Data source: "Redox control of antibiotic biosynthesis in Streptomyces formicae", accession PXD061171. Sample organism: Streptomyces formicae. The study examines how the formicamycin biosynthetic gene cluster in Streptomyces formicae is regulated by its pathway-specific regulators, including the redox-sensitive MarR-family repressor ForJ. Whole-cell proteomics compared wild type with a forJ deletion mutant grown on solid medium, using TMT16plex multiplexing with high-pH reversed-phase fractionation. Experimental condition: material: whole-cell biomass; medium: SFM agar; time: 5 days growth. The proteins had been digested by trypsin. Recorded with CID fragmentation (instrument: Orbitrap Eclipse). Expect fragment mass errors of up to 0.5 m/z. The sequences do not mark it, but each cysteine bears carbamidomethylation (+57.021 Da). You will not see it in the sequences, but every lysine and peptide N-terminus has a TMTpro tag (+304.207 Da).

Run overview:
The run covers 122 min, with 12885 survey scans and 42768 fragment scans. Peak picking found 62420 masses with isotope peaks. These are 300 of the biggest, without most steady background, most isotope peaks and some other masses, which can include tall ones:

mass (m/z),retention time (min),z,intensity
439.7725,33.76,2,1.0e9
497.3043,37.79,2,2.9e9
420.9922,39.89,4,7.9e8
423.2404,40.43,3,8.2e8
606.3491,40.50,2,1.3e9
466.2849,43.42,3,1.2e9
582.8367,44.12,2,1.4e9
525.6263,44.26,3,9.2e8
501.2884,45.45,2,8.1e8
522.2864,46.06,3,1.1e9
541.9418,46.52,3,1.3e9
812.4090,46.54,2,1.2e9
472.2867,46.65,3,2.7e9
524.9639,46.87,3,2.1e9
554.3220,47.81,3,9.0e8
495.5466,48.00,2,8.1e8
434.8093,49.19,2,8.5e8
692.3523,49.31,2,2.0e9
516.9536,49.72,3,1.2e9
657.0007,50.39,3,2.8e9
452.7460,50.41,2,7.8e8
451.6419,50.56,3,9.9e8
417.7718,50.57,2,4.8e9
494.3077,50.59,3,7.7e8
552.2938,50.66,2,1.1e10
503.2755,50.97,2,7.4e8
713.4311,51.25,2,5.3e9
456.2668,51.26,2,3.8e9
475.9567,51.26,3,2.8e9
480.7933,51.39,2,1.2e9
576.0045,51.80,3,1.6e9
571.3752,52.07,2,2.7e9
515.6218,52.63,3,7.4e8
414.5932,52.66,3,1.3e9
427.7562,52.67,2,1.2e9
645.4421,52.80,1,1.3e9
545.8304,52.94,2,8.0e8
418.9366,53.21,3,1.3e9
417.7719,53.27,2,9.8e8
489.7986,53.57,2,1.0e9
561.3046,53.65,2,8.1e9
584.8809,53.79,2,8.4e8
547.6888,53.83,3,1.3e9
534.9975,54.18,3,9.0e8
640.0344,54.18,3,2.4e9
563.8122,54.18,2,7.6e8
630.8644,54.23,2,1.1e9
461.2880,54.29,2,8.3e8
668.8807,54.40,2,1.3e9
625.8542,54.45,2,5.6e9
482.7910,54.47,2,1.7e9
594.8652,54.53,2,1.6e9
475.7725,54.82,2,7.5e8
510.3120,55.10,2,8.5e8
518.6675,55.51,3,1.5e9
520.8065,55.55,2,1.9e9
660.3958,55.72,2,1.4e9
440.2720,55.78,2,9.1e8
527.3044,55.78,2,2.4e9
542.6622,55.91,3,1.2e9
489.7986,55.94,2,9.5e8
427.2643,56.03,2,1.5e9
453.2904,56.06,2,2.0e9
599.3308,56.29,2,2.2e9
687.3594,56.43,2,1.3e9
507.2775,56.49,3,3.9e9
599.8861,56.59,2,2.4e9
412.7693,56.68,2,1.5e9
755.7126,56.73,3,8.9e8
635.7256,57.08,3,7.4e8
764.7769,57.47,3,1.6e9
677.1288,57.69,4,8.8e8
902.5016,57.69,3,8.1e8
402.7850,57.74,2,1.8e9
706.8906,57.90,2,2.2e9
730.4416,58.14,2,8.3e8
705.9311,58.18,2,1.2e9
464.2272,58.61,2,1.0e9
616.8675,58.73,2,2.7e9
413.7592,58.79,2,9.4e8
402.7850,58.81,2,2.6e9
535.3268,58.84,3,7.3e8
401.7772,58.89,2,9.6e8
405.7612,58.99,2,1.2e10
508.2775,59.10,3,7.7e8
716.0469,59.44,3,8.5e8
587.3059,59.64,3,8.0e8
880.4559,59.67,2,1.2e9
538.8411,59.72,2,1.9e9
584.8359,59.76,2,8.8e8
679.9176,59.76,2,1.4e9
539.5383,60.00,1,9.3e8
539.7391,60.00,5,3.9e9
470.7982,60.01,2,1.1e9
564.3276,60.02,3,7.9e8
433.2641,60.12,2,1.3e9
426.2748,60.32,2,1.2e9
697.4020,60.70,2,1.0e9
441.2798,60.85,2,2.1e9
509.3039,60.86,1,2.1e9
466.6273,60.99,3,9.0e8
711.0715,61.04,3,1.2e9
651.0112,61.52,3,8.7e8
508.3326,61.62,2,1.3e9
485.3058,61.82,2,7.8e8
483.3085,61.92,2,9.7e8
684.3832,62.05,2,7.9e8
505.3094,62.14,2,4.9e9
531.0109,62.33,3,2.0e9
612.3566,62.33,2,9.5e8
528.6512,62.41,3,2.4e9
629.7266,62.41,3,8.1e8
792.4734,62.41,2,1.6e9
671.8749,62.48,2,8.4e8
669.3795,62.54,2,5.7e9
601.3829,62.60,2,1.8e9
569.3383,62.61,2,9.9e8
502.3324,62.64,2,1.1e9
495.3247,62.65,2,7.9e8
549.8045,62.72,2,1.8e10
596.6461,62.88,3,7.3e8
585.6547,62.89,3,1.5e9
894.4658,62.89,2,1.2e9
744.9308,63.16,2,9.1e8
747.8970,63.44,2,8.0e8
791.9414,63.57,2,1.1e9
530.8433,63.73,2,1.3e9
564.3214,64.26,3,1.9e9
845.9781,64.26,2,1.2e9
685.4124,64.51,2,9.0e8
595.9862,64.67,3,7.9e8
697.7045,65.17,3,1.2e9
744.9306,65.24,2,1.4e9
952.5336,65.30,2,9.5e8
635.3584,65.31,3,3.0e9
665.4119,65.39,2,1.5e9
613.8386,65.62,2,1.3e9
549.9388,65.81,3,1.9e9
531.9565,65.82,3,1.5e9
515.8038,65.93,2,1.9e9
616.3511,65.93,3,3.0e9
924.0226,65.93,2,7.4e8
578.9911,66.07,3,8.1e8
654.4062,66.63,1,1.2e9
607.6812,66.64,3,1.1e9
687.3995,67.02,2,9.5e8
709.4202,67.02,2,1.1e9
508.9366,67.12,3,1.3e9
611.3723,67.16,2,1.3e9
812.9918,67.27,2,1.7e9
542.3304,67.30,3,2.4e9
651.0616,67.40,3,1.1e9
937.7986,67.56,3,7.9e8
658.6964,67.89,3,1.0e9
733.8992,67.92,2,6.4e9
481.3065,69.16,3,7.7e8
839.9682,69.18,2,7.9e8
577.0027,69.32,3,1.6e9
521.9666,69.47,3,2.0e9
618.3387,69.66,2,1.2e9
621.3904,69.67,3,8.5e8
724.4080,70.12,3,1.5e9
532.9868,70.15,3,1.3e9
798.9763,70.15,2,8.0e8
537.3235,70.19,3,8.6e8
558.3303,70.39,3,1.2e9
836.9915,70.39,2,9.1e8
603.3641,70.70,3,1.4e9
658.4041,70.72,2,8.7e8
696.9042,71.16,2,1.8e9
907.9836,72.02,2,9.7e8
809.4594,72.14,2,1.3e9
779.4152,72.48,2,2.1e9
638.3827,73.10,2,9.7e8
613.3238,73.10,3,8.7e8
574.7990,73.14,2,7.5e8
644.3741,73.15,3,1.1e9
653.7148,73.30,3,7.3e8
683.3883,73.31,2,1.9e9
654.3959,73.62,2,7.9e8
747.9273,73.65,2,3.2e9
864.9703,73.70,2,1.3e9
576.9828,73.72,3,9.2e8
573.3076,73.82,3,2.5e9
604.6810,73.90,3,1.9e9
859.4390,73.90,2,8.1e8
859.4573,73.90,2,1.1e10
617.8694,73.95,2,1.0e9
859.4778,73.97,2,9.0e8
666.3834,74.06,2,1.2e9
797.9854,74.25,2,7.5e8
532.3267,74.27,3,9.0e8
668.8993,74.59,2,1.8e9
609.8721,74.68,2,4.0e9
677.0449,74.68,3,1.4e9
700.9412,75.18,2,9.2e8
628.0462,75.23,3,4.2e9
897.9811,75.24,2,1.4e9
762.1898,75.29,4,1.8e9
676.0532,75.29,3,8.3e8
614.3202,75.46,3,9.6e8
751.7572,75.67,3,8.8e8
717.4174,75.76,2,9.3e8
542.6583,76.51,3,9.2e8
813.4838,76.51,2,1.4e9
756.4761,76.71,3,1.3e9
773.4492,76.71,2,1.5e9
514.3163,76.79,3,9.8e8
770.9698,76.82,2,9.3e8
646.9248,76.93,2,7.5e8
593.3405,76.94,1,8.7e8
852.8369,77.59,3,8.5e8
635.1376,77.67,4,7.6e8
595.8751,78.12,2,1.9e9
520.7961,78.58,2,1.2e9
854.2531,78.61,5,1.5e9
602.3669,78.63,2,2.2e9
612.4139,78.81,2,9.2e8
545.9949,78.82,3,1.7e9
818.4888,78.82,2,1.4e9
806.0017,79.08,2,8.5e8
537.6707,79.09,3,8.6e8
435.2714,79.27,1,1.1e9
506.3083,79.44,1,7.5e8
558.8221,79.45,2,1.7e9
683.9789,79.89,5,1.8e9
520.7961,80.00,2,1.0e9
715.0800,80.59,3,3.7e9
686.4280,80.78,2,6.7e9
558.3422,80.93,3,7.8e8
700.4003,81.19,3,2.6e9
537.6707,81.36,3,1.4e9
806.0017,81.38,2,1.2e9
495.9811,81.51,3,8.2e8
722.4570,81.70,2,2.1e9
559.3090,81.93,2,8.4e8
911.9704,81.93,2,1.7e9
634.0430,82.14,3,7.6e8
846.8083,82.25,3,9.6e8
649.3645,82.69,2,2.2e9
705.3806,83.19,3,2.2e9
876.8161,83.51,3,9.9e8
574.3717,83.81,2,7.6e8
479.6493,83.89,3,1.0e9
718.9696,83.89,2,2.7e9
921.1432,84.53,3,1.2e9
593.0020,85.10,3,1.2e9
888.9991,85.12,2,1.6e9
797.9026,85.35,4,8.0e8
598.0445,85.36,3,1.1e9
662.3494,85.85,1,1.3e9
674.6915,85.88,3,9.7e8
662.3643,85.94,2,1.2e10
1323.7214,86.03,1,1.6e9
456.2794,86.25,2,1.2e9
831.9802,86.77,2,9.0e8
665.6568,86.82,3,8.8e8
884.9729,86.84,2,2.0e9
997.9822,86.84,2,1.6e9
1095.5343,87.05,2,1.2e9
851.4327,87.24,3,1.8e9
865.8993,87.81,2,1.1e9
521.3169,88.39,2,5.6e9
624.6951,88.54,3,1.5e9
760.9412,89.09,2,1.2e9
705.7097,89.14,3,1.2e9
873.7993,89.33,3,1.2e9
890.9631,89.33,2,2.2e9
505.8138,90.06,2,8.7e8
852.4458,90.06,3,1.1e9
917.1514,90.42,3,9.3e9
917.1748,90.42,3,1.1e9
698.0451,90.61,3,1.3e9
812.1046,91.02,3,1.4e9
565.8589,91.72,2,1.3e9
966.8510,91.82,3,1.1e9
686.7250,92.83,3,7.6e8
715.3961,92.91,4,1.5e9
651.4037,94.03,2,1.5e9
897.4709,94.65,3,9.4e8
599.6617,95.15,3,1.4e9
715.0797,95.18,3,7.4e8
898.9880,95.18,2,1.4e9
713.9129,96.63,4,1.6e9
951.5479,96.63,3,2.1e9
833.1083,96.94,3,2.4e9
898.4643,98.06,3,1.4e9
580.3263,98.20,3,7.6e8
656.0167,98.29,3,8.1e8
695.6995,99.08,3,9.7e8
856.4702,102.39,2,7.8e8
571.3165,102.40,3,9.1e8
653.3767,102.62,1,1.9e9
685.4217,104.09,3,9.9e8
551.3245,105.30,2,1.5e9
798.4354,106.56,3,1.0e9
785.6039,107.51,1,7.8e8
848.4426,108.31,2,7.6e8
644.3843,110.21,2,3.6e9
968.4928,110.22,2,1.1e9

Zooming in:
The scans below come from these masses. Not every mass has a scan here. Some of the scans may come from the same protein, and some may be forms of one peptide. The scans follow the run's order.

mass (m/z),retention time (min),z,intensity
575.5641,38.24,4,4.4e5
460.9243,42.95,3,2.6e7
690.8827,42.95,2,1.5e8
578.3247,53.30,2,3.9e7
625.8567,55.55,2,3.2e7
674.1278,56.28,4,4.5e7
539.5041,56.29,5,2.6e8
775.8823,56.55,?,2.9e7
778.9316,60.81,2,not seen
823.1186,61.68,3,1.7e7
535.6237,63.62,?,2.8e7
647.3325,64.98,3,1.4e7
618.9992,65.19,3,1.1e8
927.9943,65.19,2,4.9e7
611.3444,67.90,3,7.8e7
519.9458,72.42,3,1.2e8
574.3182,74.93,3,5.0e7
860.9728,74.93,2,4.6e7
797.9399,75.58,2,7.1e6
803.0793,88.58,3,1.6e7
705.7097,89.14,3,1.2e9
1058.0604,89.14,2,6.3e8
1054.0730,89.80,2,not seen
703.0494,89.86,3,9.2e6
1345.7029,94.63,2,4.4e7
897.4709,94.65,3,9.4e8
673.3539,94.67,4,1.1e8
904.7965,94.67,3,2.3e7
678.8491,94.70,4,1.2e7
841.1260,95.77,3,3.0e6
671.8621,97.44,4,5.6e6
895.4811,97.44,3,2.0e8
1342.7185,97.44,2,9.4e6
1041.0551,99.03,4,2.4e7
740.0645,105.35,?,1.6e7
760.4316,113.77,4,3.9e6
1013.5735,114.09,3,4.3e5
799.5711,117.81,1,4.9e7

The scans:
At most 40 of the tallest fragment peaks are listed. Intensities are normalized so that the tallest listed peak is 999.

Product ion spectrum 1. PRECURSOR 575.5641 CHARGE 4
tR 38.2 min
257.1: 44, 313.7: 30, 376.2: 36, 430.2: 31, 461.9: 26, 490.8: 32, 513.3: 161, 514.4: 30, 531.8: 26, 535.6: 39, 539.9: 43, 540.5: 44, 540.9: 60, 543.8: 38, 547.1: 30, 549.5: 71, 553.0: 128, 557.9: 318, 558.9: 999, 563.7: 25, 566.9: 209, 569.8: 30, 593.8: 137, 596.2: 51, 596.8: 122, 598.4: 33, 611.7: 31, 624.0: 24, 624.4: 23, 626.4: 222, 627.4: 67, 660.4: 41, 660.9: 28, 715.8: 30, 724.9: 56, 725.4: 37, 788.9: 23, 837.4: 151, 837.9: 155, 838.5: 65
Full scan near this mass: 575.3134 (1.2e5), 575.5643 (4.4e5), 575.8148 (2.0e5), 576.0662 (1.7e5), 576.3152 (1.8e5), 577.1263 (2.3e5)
Peak labels: 430.2: y4 | 553.0: y10(2+) | 660.4: y12(2+) | 724.9: y13(2+) | 837.9: y15(2+) | 558.9: y15(3+) | 376.2: b1 | 513.3: b2 | 626.4: b3 | 596.8: y11(2+) or y16(3+) | 514.4: b2 13C | 627.4: b3 13C
Call: AHLPQEQSQRPGHVPSAR (secure)

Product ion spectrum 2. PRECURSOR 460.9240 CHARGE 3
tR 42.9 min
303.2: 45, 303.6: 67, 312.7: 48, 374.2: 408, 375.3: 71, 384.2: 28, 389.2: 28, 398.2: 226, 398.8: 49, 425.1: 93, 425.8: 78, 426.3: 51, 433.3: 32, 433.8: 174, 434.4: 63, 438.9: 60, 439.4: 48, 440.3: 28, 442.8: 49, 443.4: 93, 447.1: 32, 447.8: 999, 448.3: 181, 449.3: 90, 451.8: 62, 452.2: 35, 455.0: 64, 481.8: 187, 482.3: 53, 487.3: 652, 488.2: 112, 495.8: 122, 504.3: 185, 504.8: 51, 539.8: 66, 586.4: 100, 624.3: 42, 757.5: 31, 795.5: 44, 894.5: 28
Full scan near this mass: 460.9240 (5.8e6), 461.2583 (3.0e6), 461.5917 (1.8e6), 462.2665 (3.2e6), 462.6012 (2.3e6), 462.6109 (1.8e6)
Peak labels: 303.2: y2 | 374.2: y3 | 487.3: y4 | 586.4: y5 | 757.5: y7 | 624.3: b3 | 795.5: b5 | 398.2: b5(2+) | 894.5: b6 | 447.8: b6(2+) | 504.3: b7(2+) | 539.8: b8(2+) | 495.8: b7-H2O(2+) or b7-NH3(2+) | 375.3: y3 13C | 488.2: y4 13C
Call: ATM(+15.99)GNVIAQR (secure)

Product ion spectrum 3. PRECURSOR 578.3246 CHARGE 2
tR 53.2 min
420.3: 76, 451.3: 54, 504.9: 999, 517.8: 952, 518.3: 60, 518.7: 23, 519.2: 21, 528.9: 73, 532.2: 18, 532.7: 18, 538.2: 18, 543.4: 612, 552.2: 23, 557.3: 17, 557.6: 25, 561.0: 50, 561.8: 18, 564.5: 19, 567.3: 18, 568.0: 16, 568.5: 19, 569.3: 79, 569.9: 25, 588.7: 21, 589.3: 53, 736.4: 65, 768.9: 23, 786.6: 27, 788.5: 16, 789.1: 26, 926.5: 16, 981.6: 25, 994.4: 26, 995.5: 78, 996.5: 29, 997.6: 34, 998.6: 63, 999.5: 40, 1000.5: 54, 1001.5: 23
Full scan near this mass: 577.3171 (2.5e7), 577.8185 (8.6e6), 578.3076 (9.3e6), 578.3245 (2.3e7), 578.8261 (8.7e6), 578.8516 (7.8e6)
Peak labels: none
Call: not identified

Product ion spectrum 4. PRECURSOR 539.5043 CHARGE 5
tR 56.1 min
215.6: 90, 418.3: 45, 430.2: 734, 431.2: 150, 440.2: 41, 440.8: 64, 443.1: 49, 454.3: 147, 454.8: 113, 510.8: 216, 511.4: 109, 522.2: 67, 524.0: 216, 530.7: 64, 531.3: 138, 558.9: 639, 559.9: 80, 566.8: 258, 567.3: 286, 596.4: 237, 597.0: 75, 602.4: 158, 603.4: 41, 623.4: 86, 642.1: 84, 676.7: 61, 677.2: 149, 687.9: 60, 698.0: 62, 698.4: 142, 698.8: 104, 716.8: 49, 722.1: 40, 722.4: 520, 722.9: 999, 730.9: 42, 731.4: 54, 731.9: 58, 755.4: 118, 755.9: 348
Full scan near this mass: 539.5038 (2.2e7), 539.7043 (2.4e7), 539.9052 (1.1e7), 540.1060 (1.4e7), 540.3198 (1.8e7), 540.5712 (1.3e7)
Peak labels: 430.2: y4 | 215.6: y4(2+) | 558.9: y15(3+) | 642.1: y17(3+) | 698.4: y19(3+) | 418.3: b1 | 531.3: b2 | 602.4: b3 | 454.3: b6(2+) | 510.8: b7(2+) | 623.4: b9(2+) | 687.9: b10(2+) | 722.4: b17(3+) | 755.9: b18(3+) | 596.4: y11(2+) or y16(3+) | 431.2: y4 13C | 603.4: b3 13C
Call: LLAPAHLPQEQSQRPGHVPSAR (secure)

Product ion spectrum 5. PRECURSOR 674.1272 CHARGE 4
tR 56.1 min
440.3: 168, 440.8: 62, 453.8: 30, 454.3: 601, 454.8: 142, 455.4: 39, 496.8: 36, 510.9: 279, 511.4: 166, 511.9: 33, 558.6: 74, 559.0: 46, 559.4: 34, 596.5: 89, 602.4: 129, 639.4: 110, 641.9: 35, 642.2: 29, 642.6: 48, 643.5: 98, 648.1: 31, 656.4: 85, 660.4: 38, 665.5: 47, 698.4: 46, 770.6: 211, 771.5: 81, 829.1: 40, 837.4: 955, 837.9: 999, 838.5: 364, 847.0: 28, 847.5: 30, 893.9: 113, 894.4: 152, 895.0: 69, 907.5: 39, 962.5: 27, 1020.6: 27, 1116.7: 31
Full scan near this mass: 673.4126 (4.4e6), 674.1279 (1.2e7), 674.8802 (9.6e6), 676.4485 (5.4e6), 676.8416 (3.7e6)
The same neutral mass as scan 4, at another charge and at about the same time. Shared peaks include that scan's b3, b6(2+) and b7(2+).
Peak labels: 660.4: y12(2+) | 837.9: y15(2+) | 894.4: y16(2+) | 962.5: y17(2+) | 602.4: b3 | 770.6: b5 | 907.5: b6 | 454.3: b6(2+) | 1020.6: b7 | 510.9: b7(2+) | 596.5: y11(2+) or y16(3+) | 771.5: b5 13C
Call: LLAPAHLPQEQSQRPGHVPSAR (probable)

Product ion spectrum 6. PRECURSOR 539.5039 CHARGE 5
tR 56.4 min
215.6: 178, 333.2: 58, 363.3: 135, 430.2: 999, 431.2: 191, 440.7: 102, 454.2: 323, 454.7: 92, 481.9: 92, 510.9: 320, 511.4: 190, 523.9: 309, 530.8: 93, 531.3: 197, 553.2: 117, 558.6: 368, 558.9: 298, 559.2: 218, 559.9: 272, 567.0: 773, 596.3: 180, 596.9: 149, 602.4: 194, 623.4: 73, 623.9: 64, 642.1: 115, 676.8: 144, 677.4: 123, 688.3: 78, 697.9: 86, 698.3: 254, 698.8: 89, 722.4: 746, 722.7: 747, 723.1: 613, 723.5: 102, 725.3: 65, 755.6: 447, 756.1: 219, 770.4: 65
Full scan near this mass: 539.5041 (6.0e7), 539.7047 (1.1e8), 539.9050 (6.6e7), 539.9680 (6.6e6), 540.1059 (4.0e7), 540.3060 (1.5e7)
Same precursor as scan 4 and at about the same time. Recurring here: scan 4's b10(2+), b17(3+), b18(3+), y4, y4(2+), y15(3+), y17(3+) and y19(3+).
Peak labels: 333.2: y3 | 430.2: y4 | 215.6: y4(2+) | 440.7: y12(3+) | 725.3: y13(2+) | 558.9: y15(3+) | 642.1: y17(3+) | 698.3: y19(3+) | 531.3: b2 | 602.4: b3 | 770.4: b5 | 454.2: b6(2+) | 510.9: b7(2+) | 623.4: b9(2+) | 688.3: b10(2+) | 676.8: b16(3+) | 722.7: b17(3+) | 755.6: b18(3+) | 596.3: y11(2+) or y16(3+) | 431.2: y4 13C
Call: LLAPAHLPQEQSQRPGHVPSAR (secure)

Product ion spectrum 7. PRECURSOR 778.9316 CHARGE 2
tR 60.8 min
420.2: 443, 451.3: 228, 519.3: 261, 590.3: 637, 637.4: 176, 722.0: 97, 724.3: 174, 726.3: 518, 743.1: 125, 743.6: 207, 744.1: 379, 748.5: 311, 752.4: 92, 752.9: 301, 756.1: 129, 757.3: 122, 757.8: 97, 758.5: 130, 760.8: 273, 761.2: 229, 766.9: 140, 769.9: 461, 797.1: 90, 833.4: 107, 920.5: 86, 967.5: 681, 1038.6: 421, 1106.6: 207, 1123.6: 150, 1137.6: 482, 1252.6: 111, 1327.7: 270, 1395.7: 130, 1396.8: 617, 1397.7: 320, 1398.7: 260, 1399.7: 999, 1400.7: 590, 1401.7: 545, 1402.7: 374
Peak labels: 451.3: y1 | 637.4: y3 | 724.3: y4 | 967.5: y6 | 1038.6: y7 | 1137.6: y8 | 420.2: b1 | 519.3: b2 | 590.3: b3 | 833.4: b5 | 920.5: b6 | 1106.6: b8 | 758.5: b4-H2O | 769.9: precursor-H2O(2+)
Call: DVAWGSGEK (secure)

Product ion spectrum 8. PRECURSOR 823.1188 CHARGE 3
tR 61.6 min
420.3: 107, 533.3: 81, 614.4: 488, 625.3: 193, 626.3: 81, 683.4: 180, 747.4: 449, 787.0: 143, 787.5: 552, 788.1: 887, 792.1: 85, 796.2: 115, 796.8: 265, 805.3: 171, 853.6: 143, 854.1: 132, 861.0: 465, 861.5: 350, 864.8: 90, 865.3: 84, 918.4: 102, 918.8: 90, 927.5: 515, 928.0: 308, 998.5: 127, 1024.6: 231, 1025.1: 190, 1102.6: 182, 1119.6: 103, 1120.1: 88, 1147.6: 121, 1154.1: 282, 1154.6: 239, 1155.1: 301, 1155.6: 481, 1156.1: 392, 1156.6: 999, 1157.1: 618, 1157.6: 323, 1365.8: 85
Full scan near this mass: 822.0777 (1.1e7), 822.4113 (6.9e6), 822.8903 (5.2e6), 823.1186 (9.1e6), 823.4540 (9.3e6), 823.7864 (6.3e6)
Peak labels: 614.4: y2 | 998.5: y6 | 1154.6: y7 | 1365.8: y9 | 796.8: y11(2+) | 861.0: y13(2+) | 1024.6: y16(2+) | 420.3: b1 | 533.3: b2 | 747.4: b4 | 1102.6: b8 | 927.5: b15(2+) | 788.1: y11-H2O(2+) | 683.4: y9(2+) or y16(3+) | 918.4: y14(2+) or b15-H2O(2+)
Call: DLVDGAQVPNRPATDYK (secure)

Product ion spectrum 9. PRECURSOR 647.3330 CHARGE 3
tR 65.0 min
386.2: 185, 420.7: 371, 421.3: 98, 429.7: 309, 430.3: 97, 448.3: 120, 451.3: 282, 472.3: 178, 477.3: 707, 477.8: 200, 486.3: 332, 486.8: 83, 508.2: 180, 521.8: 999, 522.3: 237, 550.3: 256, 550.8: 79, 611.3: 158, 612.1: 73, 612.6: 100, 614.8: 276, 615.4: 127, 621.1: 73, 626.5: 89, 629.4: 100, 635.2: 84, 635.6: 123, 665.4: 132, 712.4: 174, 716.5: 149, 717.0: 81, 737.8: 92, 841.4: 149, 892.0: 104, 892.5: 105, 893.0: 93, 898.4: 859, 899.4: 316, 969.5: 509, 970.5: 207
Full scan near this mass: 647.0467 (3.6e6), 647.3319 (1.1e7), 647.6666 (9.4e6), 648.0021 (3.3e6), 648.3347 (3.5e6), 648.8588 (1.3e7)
Peak labels: 448.3: y3 | 611.3: y4 | 712.4: y5 | 841.4: y6 | 898.4: y7 | 969.5: y8 | 386.2: b4(2+) | 429.7: b5(2+) | 486.3: b6(2+) | 521.8: b7(2+) | 550.3: b8(2+) | 614.8: b9(2+) | 665.4: b10(2+) | 899.4: y7 13C | 970.5: y8 13C
Call: HTVESLAGETYWSR (secure)

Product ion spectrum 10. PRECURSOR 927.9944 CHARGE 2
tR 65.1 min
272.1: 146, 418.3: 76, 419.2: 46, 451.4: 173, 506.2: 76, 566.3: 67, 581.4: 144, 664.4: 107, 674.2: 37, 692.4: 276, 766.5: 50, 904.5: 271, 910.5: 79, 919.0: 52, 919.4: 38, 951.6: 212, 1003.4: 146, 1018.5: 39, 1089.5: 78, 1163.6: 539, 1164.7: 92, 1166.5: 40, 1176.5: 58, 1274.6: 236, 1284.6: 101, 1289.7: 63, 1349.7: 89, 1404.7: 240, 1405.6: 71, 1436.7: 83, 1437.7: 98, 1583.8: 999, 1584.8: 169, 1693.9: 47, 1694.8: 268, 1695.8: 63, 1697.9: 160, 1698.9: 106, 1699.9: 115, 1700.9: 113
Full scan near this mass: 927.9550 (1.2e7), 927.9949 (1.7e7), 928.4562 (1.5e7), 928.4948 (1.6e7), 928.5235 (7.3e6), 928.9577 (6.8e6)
Peak labels: 451.4: y1 | 566.3: y2 | 766.5: y4 | 951.6: y6 | 1163.6: y8 | 1349.7: y9 | 1436.7: y10 | 506.2: b2 | 692.4: b3 | 904.5: b5 | 1018.5: b6 | 1089.5: b7 | 1176.5: b8 | 1289.7: b9 | 1404.7: b10 | 674.2: b3-H2O | 664.4: a3 | 919.0: precursor-H2O(2+) | 1164.7: y8 13C | 1405.6: b10 13C
Call: NSWPDNASLDK (secure)

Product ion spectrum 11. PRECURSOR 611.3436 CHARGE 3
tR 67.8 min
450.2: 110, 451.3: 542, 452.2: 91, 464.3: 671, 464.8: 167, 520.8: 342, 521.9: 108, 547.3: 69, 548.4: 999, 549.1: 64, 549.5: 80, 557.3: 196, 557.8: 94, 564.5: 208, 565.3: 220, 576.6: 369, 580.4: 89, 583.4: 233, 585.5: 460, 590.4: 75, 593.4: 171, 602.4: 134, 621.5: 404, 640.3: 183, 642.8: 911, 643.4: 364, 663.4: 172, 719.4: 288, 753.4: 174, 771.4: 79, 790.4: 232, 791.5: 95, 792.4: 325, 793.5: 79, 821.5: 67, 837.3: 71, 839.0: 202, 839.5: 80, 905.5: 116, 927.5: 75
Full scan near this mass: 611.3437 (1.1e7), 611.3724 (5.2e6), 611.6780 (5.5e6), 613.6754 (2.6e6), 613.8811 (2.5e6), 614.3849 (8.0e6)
Peak labels: 451.3: y1 | 548.4: y2 | 663.4: y3 | 792.4: y4 | 905.5: y5 | 557.3: y7(2+) | 590.4: b2 | 719.4: b3 | 790.4: b4 | 927.5: b5 | 464.3: b5(2+) | 520.8: b6(2+) | 585.5: b7(2+) | 642.8: b8(2+) | 452.2: y1 13C | 791.5: b4 13C | 793.5: y4 13C
Call: WVEAHIEDPK (secure)

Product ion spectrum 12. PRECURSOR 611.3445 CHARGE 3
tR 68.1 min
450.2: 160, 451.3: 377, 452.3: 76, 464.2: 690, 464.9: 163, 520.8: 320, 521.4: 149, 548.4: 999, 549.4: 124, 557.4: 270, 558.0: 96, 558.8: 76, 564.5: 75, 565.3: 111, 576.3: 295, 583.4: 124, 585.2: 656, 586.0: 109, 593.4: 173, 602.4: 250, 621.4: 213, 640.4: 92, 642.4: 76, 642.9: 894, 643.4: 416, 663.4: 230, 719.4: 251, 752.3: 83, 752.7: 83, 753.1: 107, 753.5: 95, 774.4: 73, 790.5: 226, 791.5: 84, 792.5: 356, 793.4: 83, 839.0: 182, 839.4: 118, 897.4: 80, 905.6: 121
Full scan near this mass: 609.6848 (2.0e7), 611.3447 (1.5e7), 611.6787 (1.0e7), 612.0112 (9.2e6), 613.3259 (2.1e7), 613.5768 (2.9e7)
Same precursor as scan 11 and at about the same time. The peaks in common include scan 11's b7(2+), b8(2+), y1, y2, y3, y4, y5 and y7(2+).
Peak labels: 451.3: y1 | 548.4: y2 | 663.4: y3 | 792.5: y4 | 905.6: y5 | 557.4: y7(2+) | 719.4: b3 | 790.5: b4 | 464.2: b5(2+) | 520.8: b6(2+) | 585.2: b7(2+) | 642.9: b8(2+) | 774.4: y4-H2O | 576.3: b7-H2O(2+) | 452.3: y1 13C | 549.4: y2 13C | 791.5: b4 13C | 793.4: y4 13C
Call: WVEAHIEDPK (secure)

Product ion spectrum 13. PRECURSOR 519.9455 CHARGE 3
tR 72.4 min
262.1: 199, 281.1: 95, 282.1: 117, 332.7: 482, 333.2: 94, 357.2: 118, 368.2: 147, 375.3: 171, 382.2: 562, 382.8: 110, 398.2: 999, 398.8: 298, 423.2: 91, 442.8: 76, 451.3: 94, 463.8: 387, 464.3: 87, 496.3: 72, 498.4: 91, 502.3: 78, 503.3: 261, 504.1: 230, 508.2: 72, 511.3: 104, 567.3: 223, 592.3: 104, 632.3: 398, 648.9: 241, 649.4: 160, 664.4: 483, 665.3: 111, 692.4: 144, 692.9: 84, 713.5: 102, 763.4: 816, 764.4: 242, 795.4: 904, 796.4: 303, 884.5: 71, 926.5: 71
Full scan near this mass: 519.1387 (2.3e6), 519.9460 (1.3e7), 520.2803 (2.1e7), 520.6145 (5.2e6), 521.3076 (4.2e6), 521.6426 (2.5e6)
Peak labels: 262.1: y2 | 375.3: y3 | 503.3: y4 | 632.3: y5 | 795.4: y6 | 398.2: y6(2+) | 496.3: y8(2+) | 567.3: b2 | 664.4: b3 | 332.7: b3(2+) | 763.4: b4 | 382.2: b4(2+) | 926.5: b5 | 463.8: b5(2+) | 592.3: b7(2+) | 648.9: b8(2+) | 692.4: b9(2+) | 357.2: y3-H2O | 665.3: b3 13C | 764.4: b4 13C | 796.4: y6 13C
Call: FDPVYEQISR (secure)

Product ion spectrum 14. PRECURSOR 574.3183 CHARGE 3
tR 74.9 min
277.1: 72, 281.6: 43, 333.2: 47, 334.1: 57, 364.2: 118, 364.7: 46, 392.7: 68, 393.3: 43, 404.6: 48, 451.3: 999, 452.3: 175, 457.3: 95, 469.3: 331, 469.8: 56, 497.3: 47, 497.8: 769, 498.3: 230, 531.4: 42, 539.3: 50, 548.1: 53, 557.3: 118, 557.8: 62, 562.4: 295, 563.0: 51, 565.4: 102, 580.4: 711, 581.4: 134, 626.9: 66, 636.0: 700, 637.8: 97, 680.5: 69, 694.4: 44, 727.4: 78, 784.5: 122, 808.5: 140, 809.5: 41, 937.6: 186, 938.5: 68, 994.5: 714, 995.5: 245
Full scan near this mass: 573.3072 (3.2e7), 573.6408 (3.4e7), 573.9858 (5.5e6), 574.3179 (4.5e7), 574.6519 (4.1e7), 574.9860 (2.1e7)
Peak labels: 451.3: y1 | 580.4: y2 | 727.4: y3 | 364.2: y3(2+) | 784.5: y4 | 392.7: y4(2+) | 457.3: y5(2+) | 565.4: b2 | 680.5: b3 | 808.5: b4 | 937.6: b5 | 469.3: b5(2+) | 994.5: b6 | 497.8: b6(2+) | 636.0: b8(2+) | 562.4: y2-H2O or b7-H2O(2+) | 581.4: y2 13C | 809.5: b4 13C | 938.5: b5 13C | 995.5: b6 13C
Call: FIDQEGFEK (secure)

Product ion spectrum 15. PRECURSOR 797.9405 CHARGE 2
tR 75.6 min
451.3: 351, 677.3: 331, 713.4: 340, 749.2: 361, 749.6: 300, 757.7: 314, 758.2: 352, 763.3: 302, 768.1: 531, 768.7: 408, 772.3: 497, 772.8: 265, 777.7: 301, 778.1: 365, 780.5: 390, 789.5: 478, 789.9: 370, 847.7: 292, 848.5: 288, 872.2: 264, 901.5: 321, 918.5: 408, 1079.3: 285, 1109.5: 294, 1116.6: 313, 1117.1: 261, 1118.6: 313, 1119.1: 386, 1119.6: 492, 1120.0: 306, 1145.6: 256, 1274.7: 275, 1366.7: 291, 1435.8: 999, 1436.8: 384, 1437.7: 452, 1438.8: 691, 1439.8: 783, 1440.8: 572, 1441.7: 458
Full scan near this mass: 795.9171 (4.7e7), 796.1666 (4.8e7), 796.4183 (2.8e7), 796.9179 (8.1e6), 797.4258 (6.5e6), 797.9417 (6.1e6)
Peak labels: 451.3: y3 | 677.3: y5 | 1118.6: y9 | 918.5: b6
Call: TALQSIPEEFR (probable)

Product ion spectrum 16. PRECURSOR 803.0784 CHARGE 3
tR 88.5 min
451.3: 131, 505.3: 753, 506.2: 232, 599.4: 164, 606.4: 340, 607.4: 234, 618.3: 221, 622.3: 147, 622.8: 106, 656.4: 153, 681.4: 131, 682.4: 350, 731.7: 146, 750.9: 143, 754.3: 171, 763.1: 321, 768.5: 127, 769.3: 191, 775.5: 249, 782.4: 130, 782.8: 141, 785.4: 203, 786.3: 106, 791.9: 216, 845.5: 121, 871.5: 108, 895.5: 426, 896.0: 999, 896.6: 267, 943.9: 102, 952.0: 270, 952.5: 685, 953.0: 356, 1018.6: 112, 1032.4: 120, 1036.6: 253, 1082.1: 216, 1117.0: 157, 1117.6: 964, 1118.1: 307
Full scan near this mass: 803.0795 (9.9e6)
Peak labels: 505.3: y4 | 618.3: y5 | 845.5: y7 | 606.4: b3 | 782.4: b12(2+) | 895.5: b14(2+) | 952.5: b15(2+) | 1032.4: b16(2+) | 1117.6: b18(2+) | 622.3: b9-H2O(2+) | 731.7: b11(2+) or y6 | 506.2: y4 13C
Call: TAEPGVDTWEATNLLCVAR (probable)

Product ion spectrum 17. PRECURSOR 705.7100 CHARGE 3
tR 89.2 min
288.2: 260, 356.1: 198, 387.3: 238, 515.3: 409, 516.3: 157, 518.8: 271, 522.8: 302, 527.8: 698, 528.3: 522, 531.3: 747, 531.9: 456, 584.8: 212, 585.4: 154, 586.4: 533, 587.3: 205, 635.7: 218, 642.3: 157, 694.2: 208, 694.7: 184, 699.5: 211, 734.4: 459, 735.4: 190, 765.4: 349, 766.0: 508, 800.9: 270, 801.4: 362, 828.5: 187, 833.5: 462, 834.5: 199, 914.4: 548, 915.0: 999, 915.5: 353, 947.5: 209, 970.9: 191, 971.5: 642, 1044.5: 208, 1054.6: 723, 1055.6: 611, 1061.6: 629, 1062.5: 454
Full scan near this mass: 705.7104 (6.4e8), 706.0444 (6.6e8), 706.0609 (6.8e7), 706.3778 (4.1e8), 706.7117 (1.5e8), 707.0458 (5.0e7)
Peak labels: 288.2: y2 | 387.3: y3 | 515.3: y4 | 586.4: y5 | 699.5: y6 | 828.5: y7 | 1054.6: y9 | 527.8: y9(2+) | 584.8: y10(2+) | 642.3: y11(2+) | 734.4: b3 | 833.5: b4 | 947.5: b5 | 1061.6: b6 | 765.4: b10(2+) | 800.9: b11(2+) | 914.4: b13(2+) | 971.5: b14(2+) | 518.8: y9-H2O(2+) | 1044.5: b6-NH3 | 516.3: y4 13C | 735.4: b3 13C | 834.5: b4 13C | 1055.6: y9 13C | 1062.5: b6 13C
Call: NWEVNNPEELAQVLR (secure)

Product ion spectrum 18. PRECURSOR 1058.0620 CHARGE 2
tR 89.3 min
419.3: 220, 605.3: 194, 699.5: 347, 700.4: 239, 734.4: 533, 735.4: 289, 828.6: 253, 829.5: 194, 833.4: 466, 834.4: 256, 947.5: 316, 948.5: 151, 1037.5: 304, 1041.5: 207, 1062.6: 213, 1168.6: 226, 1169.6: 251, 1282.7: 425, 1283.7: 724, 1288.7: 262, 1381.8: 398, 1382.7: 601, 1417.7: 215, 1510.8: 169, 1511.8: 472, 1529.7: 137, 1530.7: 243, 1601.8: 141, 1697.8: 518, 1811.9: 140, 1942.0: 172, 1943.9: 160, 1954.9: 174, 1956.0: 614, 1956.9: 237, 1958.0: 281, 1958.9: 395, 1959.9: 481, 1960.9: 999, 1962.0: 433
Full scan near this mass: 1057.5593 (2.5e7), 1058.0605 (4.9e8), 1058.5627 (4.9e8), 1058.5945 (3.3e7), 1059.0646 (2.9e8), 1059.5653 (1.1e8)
Same neutral mass as scan 17, at another charge and at about the same time. Recurring here: that scan's b3, b4, b5, y6 and y7.
Peak labels: 699.5: y6 | 828.6: y7 | 1168.6: y10 | 1282.7: y11 | 1381.8: y12 | 1510.8: y13 | 419.3: b1 | 605.3: b2 | 734.4: b3 | 833.4: b4 | 947.5: b5 | 1529.7: b10 | 1037.5: y9-NH3 | 1511.8: b10-H2O | 735.4: b3 13C | 834.4: b4 13C | 948.5: b5 13C
Call: NWEVNNPEELAQVLR (secure)

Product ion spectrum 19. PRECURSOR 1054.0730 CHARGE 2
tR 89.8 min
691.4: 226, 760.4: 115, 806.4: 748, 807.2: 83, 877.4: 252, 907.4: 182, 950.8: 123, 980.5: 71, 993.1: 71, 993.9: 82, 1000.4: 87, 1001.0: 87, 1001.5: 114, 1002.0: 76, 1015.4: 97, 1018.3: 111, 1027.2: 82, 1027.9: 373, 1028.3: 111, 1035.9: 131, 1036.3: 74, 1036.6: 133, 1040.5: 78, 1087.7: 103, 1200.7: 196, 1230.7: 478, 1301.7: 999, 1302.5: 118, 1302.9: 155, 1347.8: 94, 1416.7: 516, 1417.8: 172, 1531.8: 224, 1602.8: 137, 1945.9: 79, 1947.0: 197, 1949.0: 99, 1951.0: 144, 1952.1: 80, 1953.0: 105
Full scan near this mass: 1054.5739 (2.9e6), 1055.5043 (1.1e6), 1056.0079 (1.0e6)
Peak labels: 760.4: y7 | 907.4: y8 | 1230.7: y11 | 1301.7: y12 | 1416.7: y13 | 1531.8: y14 | 1602.8: y15 | 691.4: b4 | 806.4: b5 | 877.4: b6 | 1087.7: b8 | 1200.7: b9 | 1347.8: b10 | 807.2: b5 13C | 1417.8: y13 13C
Call: SLADDAPLLFTGEAVQR (secure)

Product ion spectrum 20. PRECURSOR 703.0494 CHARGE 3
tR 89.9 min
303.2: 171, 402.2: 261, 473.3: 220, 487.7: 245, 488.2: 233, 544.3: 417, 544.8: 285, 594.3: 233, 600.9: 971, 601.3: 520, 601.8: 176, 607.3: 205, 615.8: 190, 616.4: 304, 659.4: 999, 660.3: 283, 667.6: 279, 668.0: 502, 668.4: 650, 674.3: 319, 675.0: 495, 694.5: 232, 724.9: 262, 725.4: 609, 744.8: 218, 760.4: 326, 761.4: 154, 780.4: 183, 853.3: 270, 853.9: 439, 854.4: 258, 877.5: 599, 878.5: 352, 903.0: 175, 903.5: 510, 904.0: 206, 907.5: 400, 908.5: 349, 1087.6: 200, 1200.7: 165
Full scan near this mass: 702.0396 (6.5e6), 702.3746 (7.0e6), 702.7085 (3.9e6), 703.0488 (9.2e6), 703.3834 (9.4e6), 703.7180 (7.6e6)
Same neutral mass as scan 19, in a different charge state and at about the same time. The peaks in common include scan 19's b6, b8, b9, y7 and y8.
Peak labels: 303.2: y2 | 402.2: y3 | 473.3: y4 | 659.4: y6 | 760.4: y7 | 907.5: y8 | 615.8: y11(2+) | 877.5: b6 | 1087.6: b8 | 544.3: b8(2+) | 1200.7: b9 | 600.9: b9(2+) | 674.3: b10(2+) | 724.9: b11(2+) | 853.9: b14(2+) | 903.5: b15(2+) | 660.3: y6 13C | 761.4: y7 13C | 878.5: b6 13C
Call: SLADDAPLLFTGEAVQR (secure)

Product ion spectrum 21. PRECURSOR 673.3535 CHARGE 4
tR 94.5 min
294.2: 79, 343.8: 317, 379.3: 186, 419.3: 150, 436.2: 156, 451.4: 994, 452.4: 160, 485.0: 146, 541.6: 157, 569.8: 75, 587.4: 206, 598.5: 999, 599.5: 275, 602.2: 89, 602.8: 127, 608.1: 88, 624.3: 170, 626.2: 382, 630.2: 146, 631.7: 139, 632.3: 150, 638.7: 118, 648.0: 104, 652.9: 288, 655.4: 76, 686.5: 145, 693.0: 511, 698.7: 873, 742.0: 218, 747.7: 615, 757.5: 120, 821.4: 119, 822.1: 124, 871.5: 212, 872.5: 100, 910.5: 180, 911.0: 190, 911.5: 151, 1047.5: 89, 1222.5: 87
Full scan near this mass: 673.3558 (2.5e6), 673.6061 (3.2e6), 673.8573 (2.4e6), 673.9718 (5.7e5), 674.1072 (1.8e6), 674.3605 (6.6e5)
Peak labels: 451.4: y1 | 598.5: y2 | 648.0: y8(2+) | 910.5: y13(2+) | 419.3: b1 | 587.4: b3 | 294.2: b3(2+) | 686.5: b4 | 343.8: b4(2+) | 757.5: b5 | 379.3: b5(2+) | 871.5: b6 | 485.0: b7(2+) | 541.6: b8(2+) | 569.8: b9(2+) | 698.7: b11(2+) | 1047.5: b17(2+) | 452.4: y1 13C | 599.5: y2 13C | 872.5: b6 13C
Call: NPAVANPLGEEFDYAEAFK (probable)

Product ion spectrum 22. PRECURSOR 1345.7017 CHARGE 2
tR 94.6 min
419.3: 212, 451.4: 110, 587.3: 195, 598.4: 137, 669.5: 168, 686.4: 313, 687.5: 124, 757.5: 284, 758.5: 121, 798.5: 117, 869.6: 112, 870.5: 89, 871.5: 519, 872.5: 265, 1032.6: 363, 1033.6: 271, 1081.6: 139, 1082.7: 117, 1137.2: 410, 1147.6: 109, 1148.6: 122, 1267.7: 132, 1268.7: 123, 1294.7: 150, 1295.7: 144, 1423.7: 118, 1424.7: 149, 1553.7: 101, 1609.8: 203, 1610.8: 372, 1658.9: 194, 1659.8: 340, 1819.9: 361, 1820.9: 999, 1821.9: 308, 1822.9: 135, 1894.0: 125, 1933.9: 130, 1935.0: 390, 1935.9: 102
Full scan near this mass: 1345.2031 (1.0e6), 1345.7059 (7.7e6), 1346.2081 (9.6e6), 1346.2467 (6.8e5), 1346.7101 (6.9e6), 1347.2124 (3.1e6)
The same neutral mass as scan 21, at another charge and at about the same time. Recurring here: scan 21's b1, b3, b4, b5, b6, y1 and y2.
Peak labels: 451.4: y1 | 598.4: y2 | 669.5: y3 | 798.5: y4 | 869.6: y5 | 1032.6: y6 | 1147.6: y7 | 1294.7: y8 | 1423.7: y9 | 1609.8: y11 | 1819.9: y13 | 1933.9: y14 | 419.3: b1 | 587.3: b3 | 686.4: b4 | 757.5: b5 | 871.5: b6 | 1081.6: b8 | 1267.7: b10 | 1658.9: b13 | 687.5: b4 13C | 758.5: b5 13C | 872.5: b6 13C | 1033.6: y6 13C | 1082.7: b8 13C | 1268.7: b10 13C | 1295.7: y8 13C
Call: NPAVANPLGEEFDYAEAFK (secure)

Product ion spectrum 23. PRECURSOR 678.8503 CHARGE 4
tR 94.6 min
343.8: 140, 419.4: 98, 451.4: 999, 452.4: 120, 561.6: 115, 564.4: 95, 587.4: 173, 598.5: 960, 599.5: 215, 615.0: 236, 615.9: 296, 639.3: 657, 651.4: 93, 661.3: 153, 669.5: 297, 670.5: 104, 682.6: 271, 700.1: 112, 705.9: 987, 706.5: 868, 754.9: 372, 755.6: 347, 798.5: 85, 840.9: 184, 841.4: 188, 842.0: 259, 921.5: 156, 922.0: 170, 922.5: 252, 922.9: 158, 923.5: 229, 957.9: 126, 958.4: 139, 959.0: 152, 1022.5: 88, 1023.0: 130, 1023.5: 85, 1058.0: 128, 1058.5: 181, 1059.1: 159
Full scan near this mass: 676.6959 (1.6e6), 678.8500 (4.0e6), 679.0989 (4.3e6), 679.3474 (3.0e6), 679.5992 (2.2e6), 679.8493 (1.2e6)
Peak labels: 451.4: y1 | 598.5: y2 | 669.5: y3 | 798.5: y4 | 921.5: y13(2+) | 419.4: b1 | 587.4: b3 | 841.4: b13(2+) | 922.5: b14(2+) | 958.4: b15(2+) | 1023.0: b16(2+) | 1058.5: b17(2+) | 651.4: y3-H2O | 452.4: y1 13C | 599.5: y2 13C | 670.5: y3 13C
Call: NPAVANPLGEEFDYAEAFK plus a sodium ion in place of a proton (+21.982 Da), site not determined (uncertain)

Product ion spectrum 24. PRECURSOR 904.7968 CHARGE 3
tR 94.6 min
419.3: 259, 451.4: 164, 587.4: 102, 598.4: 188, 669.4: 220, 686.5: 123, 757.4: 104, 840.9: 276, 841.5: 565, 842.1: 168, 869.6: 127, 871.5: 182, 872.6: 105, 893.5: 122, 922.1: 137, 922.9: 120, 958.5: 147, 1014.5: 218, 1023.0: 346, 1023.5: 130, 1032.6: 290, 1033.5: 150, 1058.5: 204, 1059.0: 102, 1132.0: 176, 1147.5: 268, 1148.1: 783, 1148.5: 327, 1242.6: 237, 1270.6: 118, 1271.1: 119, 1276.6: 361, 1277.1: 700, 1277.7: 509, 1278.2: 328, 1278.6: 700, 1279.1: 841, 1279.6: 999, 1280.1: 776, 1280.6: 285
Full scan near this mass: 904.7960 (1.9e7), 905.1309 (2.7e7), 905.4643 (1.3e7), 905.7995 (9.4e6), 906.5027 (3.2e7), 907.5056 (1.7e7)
Relative to scan 22, this peptide measures about 21.98 Da heavier. Shared peaks include scan 22's b3, b4, b5, b6, y1, y2, y5 and y6.
Peak labels: 451.4: y1 | 598.4: y2 | 869.6: y5 | 1032.6: y6 | 1148.1: y18(2+) | 419.3: b1 | 587.4: b3 | 686.5: b4 | 757.4: b5 | 871.5: b6 | 840.9: b13(2+) | 1058.5: b17(2+) | 1132.0: b18(2+) | 1276.6: y8-H2O | 1277.7: y8-NH3 | 669.4: y3 or b4-NH3 | 1014.5: y15(2+) or y6-H2O | 872.6: b6 13C | 1033.5: y6 13C
Call: NPAVANPLGEEFDYAEAFK with a sodium ion in place of a proton (+21.982 Da); the site is not settled (probable)

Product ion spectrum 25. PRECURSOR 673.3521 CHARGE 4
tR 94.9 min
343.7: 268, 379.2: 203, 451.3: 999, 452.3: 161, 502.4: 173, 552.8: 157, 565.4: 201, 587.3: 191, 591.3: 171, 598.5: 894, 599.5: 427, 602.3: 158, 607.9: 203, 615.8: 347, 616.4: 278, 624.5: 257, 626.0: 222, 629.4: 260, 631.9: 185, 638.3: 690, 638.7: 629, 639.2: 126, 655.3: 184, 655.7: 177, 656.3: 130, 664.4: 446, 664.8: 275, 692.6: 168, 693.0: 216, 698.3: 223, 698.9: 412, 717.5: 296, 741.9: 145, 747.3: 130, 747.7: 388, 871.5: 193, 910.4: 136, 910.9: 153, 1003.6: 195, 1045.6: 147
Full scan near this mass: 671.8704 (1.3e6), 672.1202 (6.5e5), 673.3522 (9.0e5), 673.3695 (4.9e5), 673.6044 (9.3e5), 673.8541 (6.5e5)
Same precursor as scan 21 and at about the same time. Recurring here: that scan's b3, b6, b11(2+), y1, y2 and y13(2+).
Peak labels: 451.3: y1 | 598.5: y2 | 910.4: y13(2+) | 587.3: b3 | 871.5: b6 | 698.9: b11(2+) | 452.3: y1 13C | 599.5: y2 13C
Call: NPAVANPLGEEFDYAEAFK (uncertain)

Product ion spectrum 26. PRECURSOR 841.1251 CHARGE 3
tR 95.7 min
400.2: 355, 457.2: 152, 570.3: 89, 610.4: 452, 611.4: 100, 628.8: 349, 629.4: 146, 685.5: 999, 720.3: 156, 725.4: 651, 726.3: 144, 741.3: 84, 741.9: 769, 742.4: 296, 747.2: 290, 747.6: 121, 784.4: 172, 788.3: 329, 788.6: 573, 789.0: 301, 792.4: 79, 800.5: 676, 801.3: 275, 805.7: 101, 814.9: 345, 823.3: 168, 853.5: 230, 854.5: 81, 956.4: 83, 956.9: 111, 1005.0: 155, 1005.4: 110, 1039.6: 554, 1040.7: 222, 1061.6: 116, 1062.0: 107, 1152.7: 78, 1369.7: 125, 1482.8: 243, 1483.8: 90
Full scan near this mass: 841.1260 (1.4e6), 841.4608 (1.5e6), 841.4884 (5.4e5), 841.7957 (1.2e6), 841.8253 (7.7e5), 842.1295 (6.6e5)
Peak labels: 400.2: y3 | 610.4: y5 | 725.4: y6 | 853.5: y7 | 1039.6: y8 | 1152.7: y9 | 800.5: b5 | 628.8: b9(2+) | 1369.7: b10 | 685.5: b10(2+) | 1482.8: b11 | 741.9: b11(2+) | 956.9: b14(2+) | 1005.0: b15(2+) | 1061.6: b16(2+) | 611.4: y5 13C | 726.3: y6 13C | 854.5: y7 13C | 1040.7: y8 13C | 1483.8: b11 13C
Call: LGPEVPTEELLWQDPLPQR (probable)

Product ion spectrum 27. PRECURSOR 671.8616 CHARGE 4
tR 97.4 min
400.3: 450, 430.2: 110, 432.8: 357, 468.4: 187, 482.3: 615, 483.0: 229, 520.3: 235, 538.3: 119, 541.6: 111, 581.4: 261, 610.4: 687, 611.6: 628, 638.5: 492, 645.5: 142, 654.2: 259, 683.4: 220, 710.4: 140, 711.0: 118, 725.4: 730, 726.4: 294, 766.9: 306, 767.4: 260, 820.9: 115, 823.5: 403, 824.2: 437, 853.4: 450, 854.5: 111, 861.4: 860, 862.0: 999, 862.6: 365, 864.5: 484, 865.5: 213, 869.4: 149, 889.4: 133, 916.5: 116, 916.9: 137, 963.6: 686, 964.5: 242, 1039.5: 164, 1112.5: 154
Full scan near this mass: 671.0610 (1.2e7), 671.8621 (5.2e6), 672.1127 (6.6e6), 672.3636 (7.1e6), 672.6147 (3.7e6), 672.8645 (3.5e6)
Against scan 26, this peptide measures about 163.06 Da heavier. Recurring here: scan 26's y3, y5, y6, y7 and y8. Shifted by that mass, divided by the ion's charge: scan 26's b5 to 963.6 (b6 here), b9(2+) to 710.4 (b10(2+) here), b10(2+) to 766.9 (b11(2+) here), b11(2+) to 823.5 (b12(2+) here).
Peak labels: 400.3: y3 | 610.4: y5 | 725.4: y6 | 853.4: y7 | 1039.5: y8 | 520.3: y8(2+) | 861.4: y14(2+) | 468.4: b1 | 581.4: b2 | 638.5: b3 | 864.5: b5 | 963.6: b6 | 710.4: b10(2+) | 766.9: b11(2+) | 823.5: b12(2+) | 916.9: b13(2+) | 726.4: y6 13C | 854.5: y7 13C | 865.5: b5 13C | 964.5: b6 13C
Call: YLGPEVPTEELLWQDPLPQR (secure)

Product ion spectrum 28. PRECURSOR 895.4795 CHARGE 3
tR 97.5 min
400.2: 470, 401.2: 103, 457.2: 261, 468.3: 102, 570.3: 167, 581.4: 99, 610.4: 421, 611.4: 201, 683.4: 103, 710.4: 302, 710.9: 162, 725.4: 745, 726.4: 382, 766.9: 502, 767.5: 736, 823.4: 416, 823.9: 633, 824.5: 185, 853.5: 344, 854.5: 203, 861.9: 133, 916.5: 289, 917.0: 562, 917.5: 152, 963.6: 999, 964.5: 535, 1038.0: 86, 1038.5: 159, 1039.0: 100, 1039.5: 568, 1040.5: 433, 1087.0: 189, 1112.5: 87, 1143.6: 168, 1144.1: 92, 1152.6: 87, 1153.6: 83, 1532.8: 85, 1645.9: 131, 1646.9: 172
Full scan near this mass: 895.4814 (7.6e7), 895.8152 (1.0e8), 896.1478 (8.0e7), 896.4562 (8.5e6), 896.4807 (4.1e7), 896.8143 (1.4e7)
The same neutral mass as scan 27, at another charge and at about the same time. The peaks in common include scan 27's b11(2+), b12(2+), b13(2+), y3, y6, y7, y8 and y14(2+).
Peak labels: 400.2: y3 | 725.4: y6 | 853.5: y7 | 1039.5: y8 | 1152.6: y9 | 861.9: y14(2+) | 468.3: b1 | 581.4: b2 | 963.6: b6 | 710.4: b10(2+) | 1532.8: b11 | 766.9: b11(2+) | 1645.9: b12 | 823.9: b12(2+) | 916.5: b13(2+) | 1038.5: b15(2+) | 1087.0: b16(2+) | 610.4: y5 or a3 | 1143.6: b17(2+) or b8-H2O | 401.2: y3 13C | 726.4: y6 13C | 854.5: y7 13C | 964.5: b6 13C | 1040.5: y8 13C
Call: YLGPEVPTEELLWQDPLPQR (probable)

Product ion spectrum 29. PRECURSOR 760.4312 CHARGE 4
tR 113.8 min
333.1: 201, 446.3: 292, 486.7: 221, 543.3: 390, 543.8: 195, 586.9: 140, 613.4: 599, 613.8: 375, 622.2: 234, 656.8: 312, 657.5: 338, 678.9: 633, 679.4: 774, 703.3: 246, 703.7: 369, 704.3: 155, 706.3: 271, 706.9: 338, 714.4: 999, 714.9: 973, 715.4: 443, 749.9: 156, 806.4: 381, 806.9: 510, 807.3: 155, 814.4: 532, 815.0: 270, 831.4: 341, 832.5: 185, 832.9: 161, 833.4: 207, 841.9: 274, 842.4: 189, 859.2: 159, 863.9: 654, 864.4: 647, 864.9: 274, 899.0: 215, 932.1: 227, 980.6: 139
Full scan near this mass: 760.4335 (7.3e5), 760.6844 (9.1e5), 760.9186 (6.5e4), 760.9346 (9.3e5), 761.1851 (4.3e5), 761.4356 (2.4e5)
Peak labels: 333.1: y3 | 446.3: y4 | 703.3: y7 | 831.4: y9 | 656.8: y14(2+) | 706.9: y15(2+) | 806.9: y17(2+) | 841.9: y18(2+) | 899.0: y19(2+) | 814.4: b14(2+) | 863.9: b15(2+) | 832.9: y18-H2O(2+) | 832.5: y9 13C
Call: TPVALDAISAIAAEVPDAVVGAGTVISAR (probable)

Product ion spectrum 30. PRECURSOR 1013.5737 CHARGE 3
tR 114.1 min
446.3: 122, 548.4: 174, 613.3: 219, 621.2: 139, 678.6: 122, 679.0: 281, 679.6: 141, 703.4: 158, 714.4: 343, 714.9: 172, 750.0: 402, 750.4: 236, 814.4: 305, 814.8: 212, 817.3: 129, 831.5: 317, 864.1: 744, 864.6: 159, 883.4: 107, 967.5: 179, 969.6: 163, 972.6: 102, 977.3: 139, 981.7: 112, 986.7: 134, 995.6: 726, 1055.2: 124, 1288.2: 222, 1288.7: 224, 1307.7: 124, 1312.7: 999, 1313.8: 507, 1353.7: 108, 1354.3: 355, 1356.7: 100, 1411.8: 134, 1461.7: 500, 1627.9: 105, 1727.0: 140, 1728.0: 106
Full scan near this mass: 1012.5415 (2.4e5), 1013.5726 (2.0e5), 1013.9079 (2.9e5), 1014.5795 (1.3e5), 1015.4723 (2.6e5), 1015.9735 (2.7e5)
The same neutral mass as scan 29, in a different charge state and at about the same time. Shared peaks include scan 29's b14(2+), b15(2+), y4, y7 and y9.
Peak labels: 446.3: y4 | 703.4: y7 | 831.5: y9 | 1312.7: y14 | 1411.8: y15 | 977.3: y21(2+) | 972.6: b7 | 1356.7: b11 | 679.0: b11(2+) | 714.4: b12(2+) | 750.0: b13(2+) | 1627.9: b14 | 814.4: b14(2+) | 1727.0: b15 | 864.1: b15(2+) | 1055.2: b19(2+) | 1353.7: b26(2+) | 883.4: b6-H2O | 1288.2: b25-H2O(2+) | 1313.8: y14 13C | 1728.0: b15 13C
Call: TPVALDAISAIAAEVPDAVVGAGTVISAR (probable)

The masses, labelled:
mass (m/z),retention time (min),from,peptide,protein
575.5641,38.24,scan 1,AHLPQEQSQRPGHVPSAR,Sulfurtransferase (A0A291QBE7)
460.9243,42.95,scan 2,ATM(+15.99)GNVIAQR,prcB
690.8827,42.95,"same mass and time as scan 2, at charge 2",ATM(+15.99)GNVIAQR,prcB
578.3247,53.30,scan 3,unknown,-
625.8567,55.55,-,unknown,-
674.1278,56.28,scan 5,LLAPAHLPQEQSQRPGHVPSAR,Sulfurtransferase (A0A291QBE7)
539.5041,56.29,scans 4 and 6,LLAPAHLPQEQSQRPGHVPSAR,Sulfurtransferase (A0A291QBE7)
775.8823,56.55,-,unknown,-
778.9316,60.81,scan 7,DVAWGSGEK,ftsQ
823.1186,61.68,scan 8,DLVDGAQVPNRPATDYK,Sulfurtransferase (A0A291QBE7)
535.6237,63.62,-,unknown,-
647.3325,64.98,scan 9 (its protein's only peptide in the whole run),HTVESLAGETYWSR,Catalase (A0A291Q4C0) (rests on one peptide)
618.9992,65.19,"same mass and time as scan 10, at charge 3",NSWPDNASLDK,katG
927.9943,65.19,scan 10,NSWPDNASLDK,katG
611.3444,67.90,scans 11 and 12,WVEAHIEDPK,Sulfurtransferase (A0A291QBE7)
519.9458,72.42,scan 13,FDPVYEQISR,katG
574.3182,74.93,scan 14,FIDQEGFEK,Sulfurtransferase (A0A291QBE7)
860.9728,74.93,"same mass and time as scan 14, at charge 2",FIDQEGFEK,Sulfurtransferase (A0A291QBE7)
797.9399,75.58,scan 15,TALQSIPEEFR,RNA polymerase sigma factor (A0A291QEY1)
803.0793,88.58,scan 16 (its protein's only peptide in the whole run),TAEPGVDTWEATNLLCVAR,L-aspartate oxidase (A0A291QDB0) (rests on one peptide)
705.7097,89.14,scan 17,NWEVNNPEELAQVLR,katG
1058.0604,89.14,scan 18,NWEVNNPEELAQVLR,katG
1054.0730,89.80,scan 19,SLADDAPLLFTGEAVQR,Putative prolyl aminopeptidase (A0A291Q2I3)
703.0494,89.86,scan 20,SLADDAPLLFTGEAVQR,Putative prolyl aminopeptidase (A0A291Q2I3)
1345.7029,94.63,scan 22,NPAVANPLGEEFDYAEAFK,katG
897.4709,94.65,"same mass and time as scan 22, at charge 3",NPAVANPLGEEFDYAEAFK,katG
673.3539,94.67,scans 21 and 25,NPAVANPLGEEFDYAEAFK,katG
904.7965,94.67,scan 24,"NPAVANPLGEEFDYAEAFK plus a sodium ion in place of a proton (+21.982 Da), site not determined",katG
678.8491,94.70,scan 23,"NPAVANPLGEEFDYAEAFK plus a sodium ion in place of a proton (+21.982 Da), site not determined (only a guess)","katG, if the peptide is right"
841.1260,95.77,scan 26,LGPEVPTEELLWQDPLPQR,katG
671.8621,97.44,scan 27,YLGPEVPTEELLWQDPLPQR,katG
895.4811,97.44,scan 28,YLGPEVPTEELLWQDPLPQR,katG
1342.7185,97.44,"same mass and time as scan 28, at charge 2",YLGPEVPTEELLWQDPLPQR,katG
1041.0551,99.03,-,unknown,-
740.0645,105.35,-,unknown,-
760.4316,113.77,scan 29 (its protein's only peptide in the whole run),TPVALDAISAIAAEVPDAVVGAGTVISAR,2-dehydro-3-deoxy-phosphogluconate aldolase (A0A291Q7A1) (rests on one peptide)
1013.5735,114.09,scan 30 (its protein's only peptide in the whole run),TPVALDAISAIAAEVPDAVVGAGTVISAR,2-dehydro-3-deoxy-phosphogluconate aldolase (A0A291Q7A1) (rests on one peptide)
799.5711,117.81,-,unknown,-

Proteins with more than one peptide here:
- Scans 1, 4, 5, 6, 8, 11, 12 and 14: 5 peptides of Sulfurtransferase (KY5_3789c, A0A291QBE7). These scans cover residues 12-21, 59-67, 122-138 and 175-196 of its 281 residues.
- Scans 10, 13, 17, 18, 21, 22, 24, 26, 27 and 28: 6 peptides of Catalase-peroxidase (katG, A0A291Q0V3). These scans cover residues 52-70, 134-144, 387-396, 427-446 and 505-519 of its 739 residues. Scans 23 and 25 may belong here too.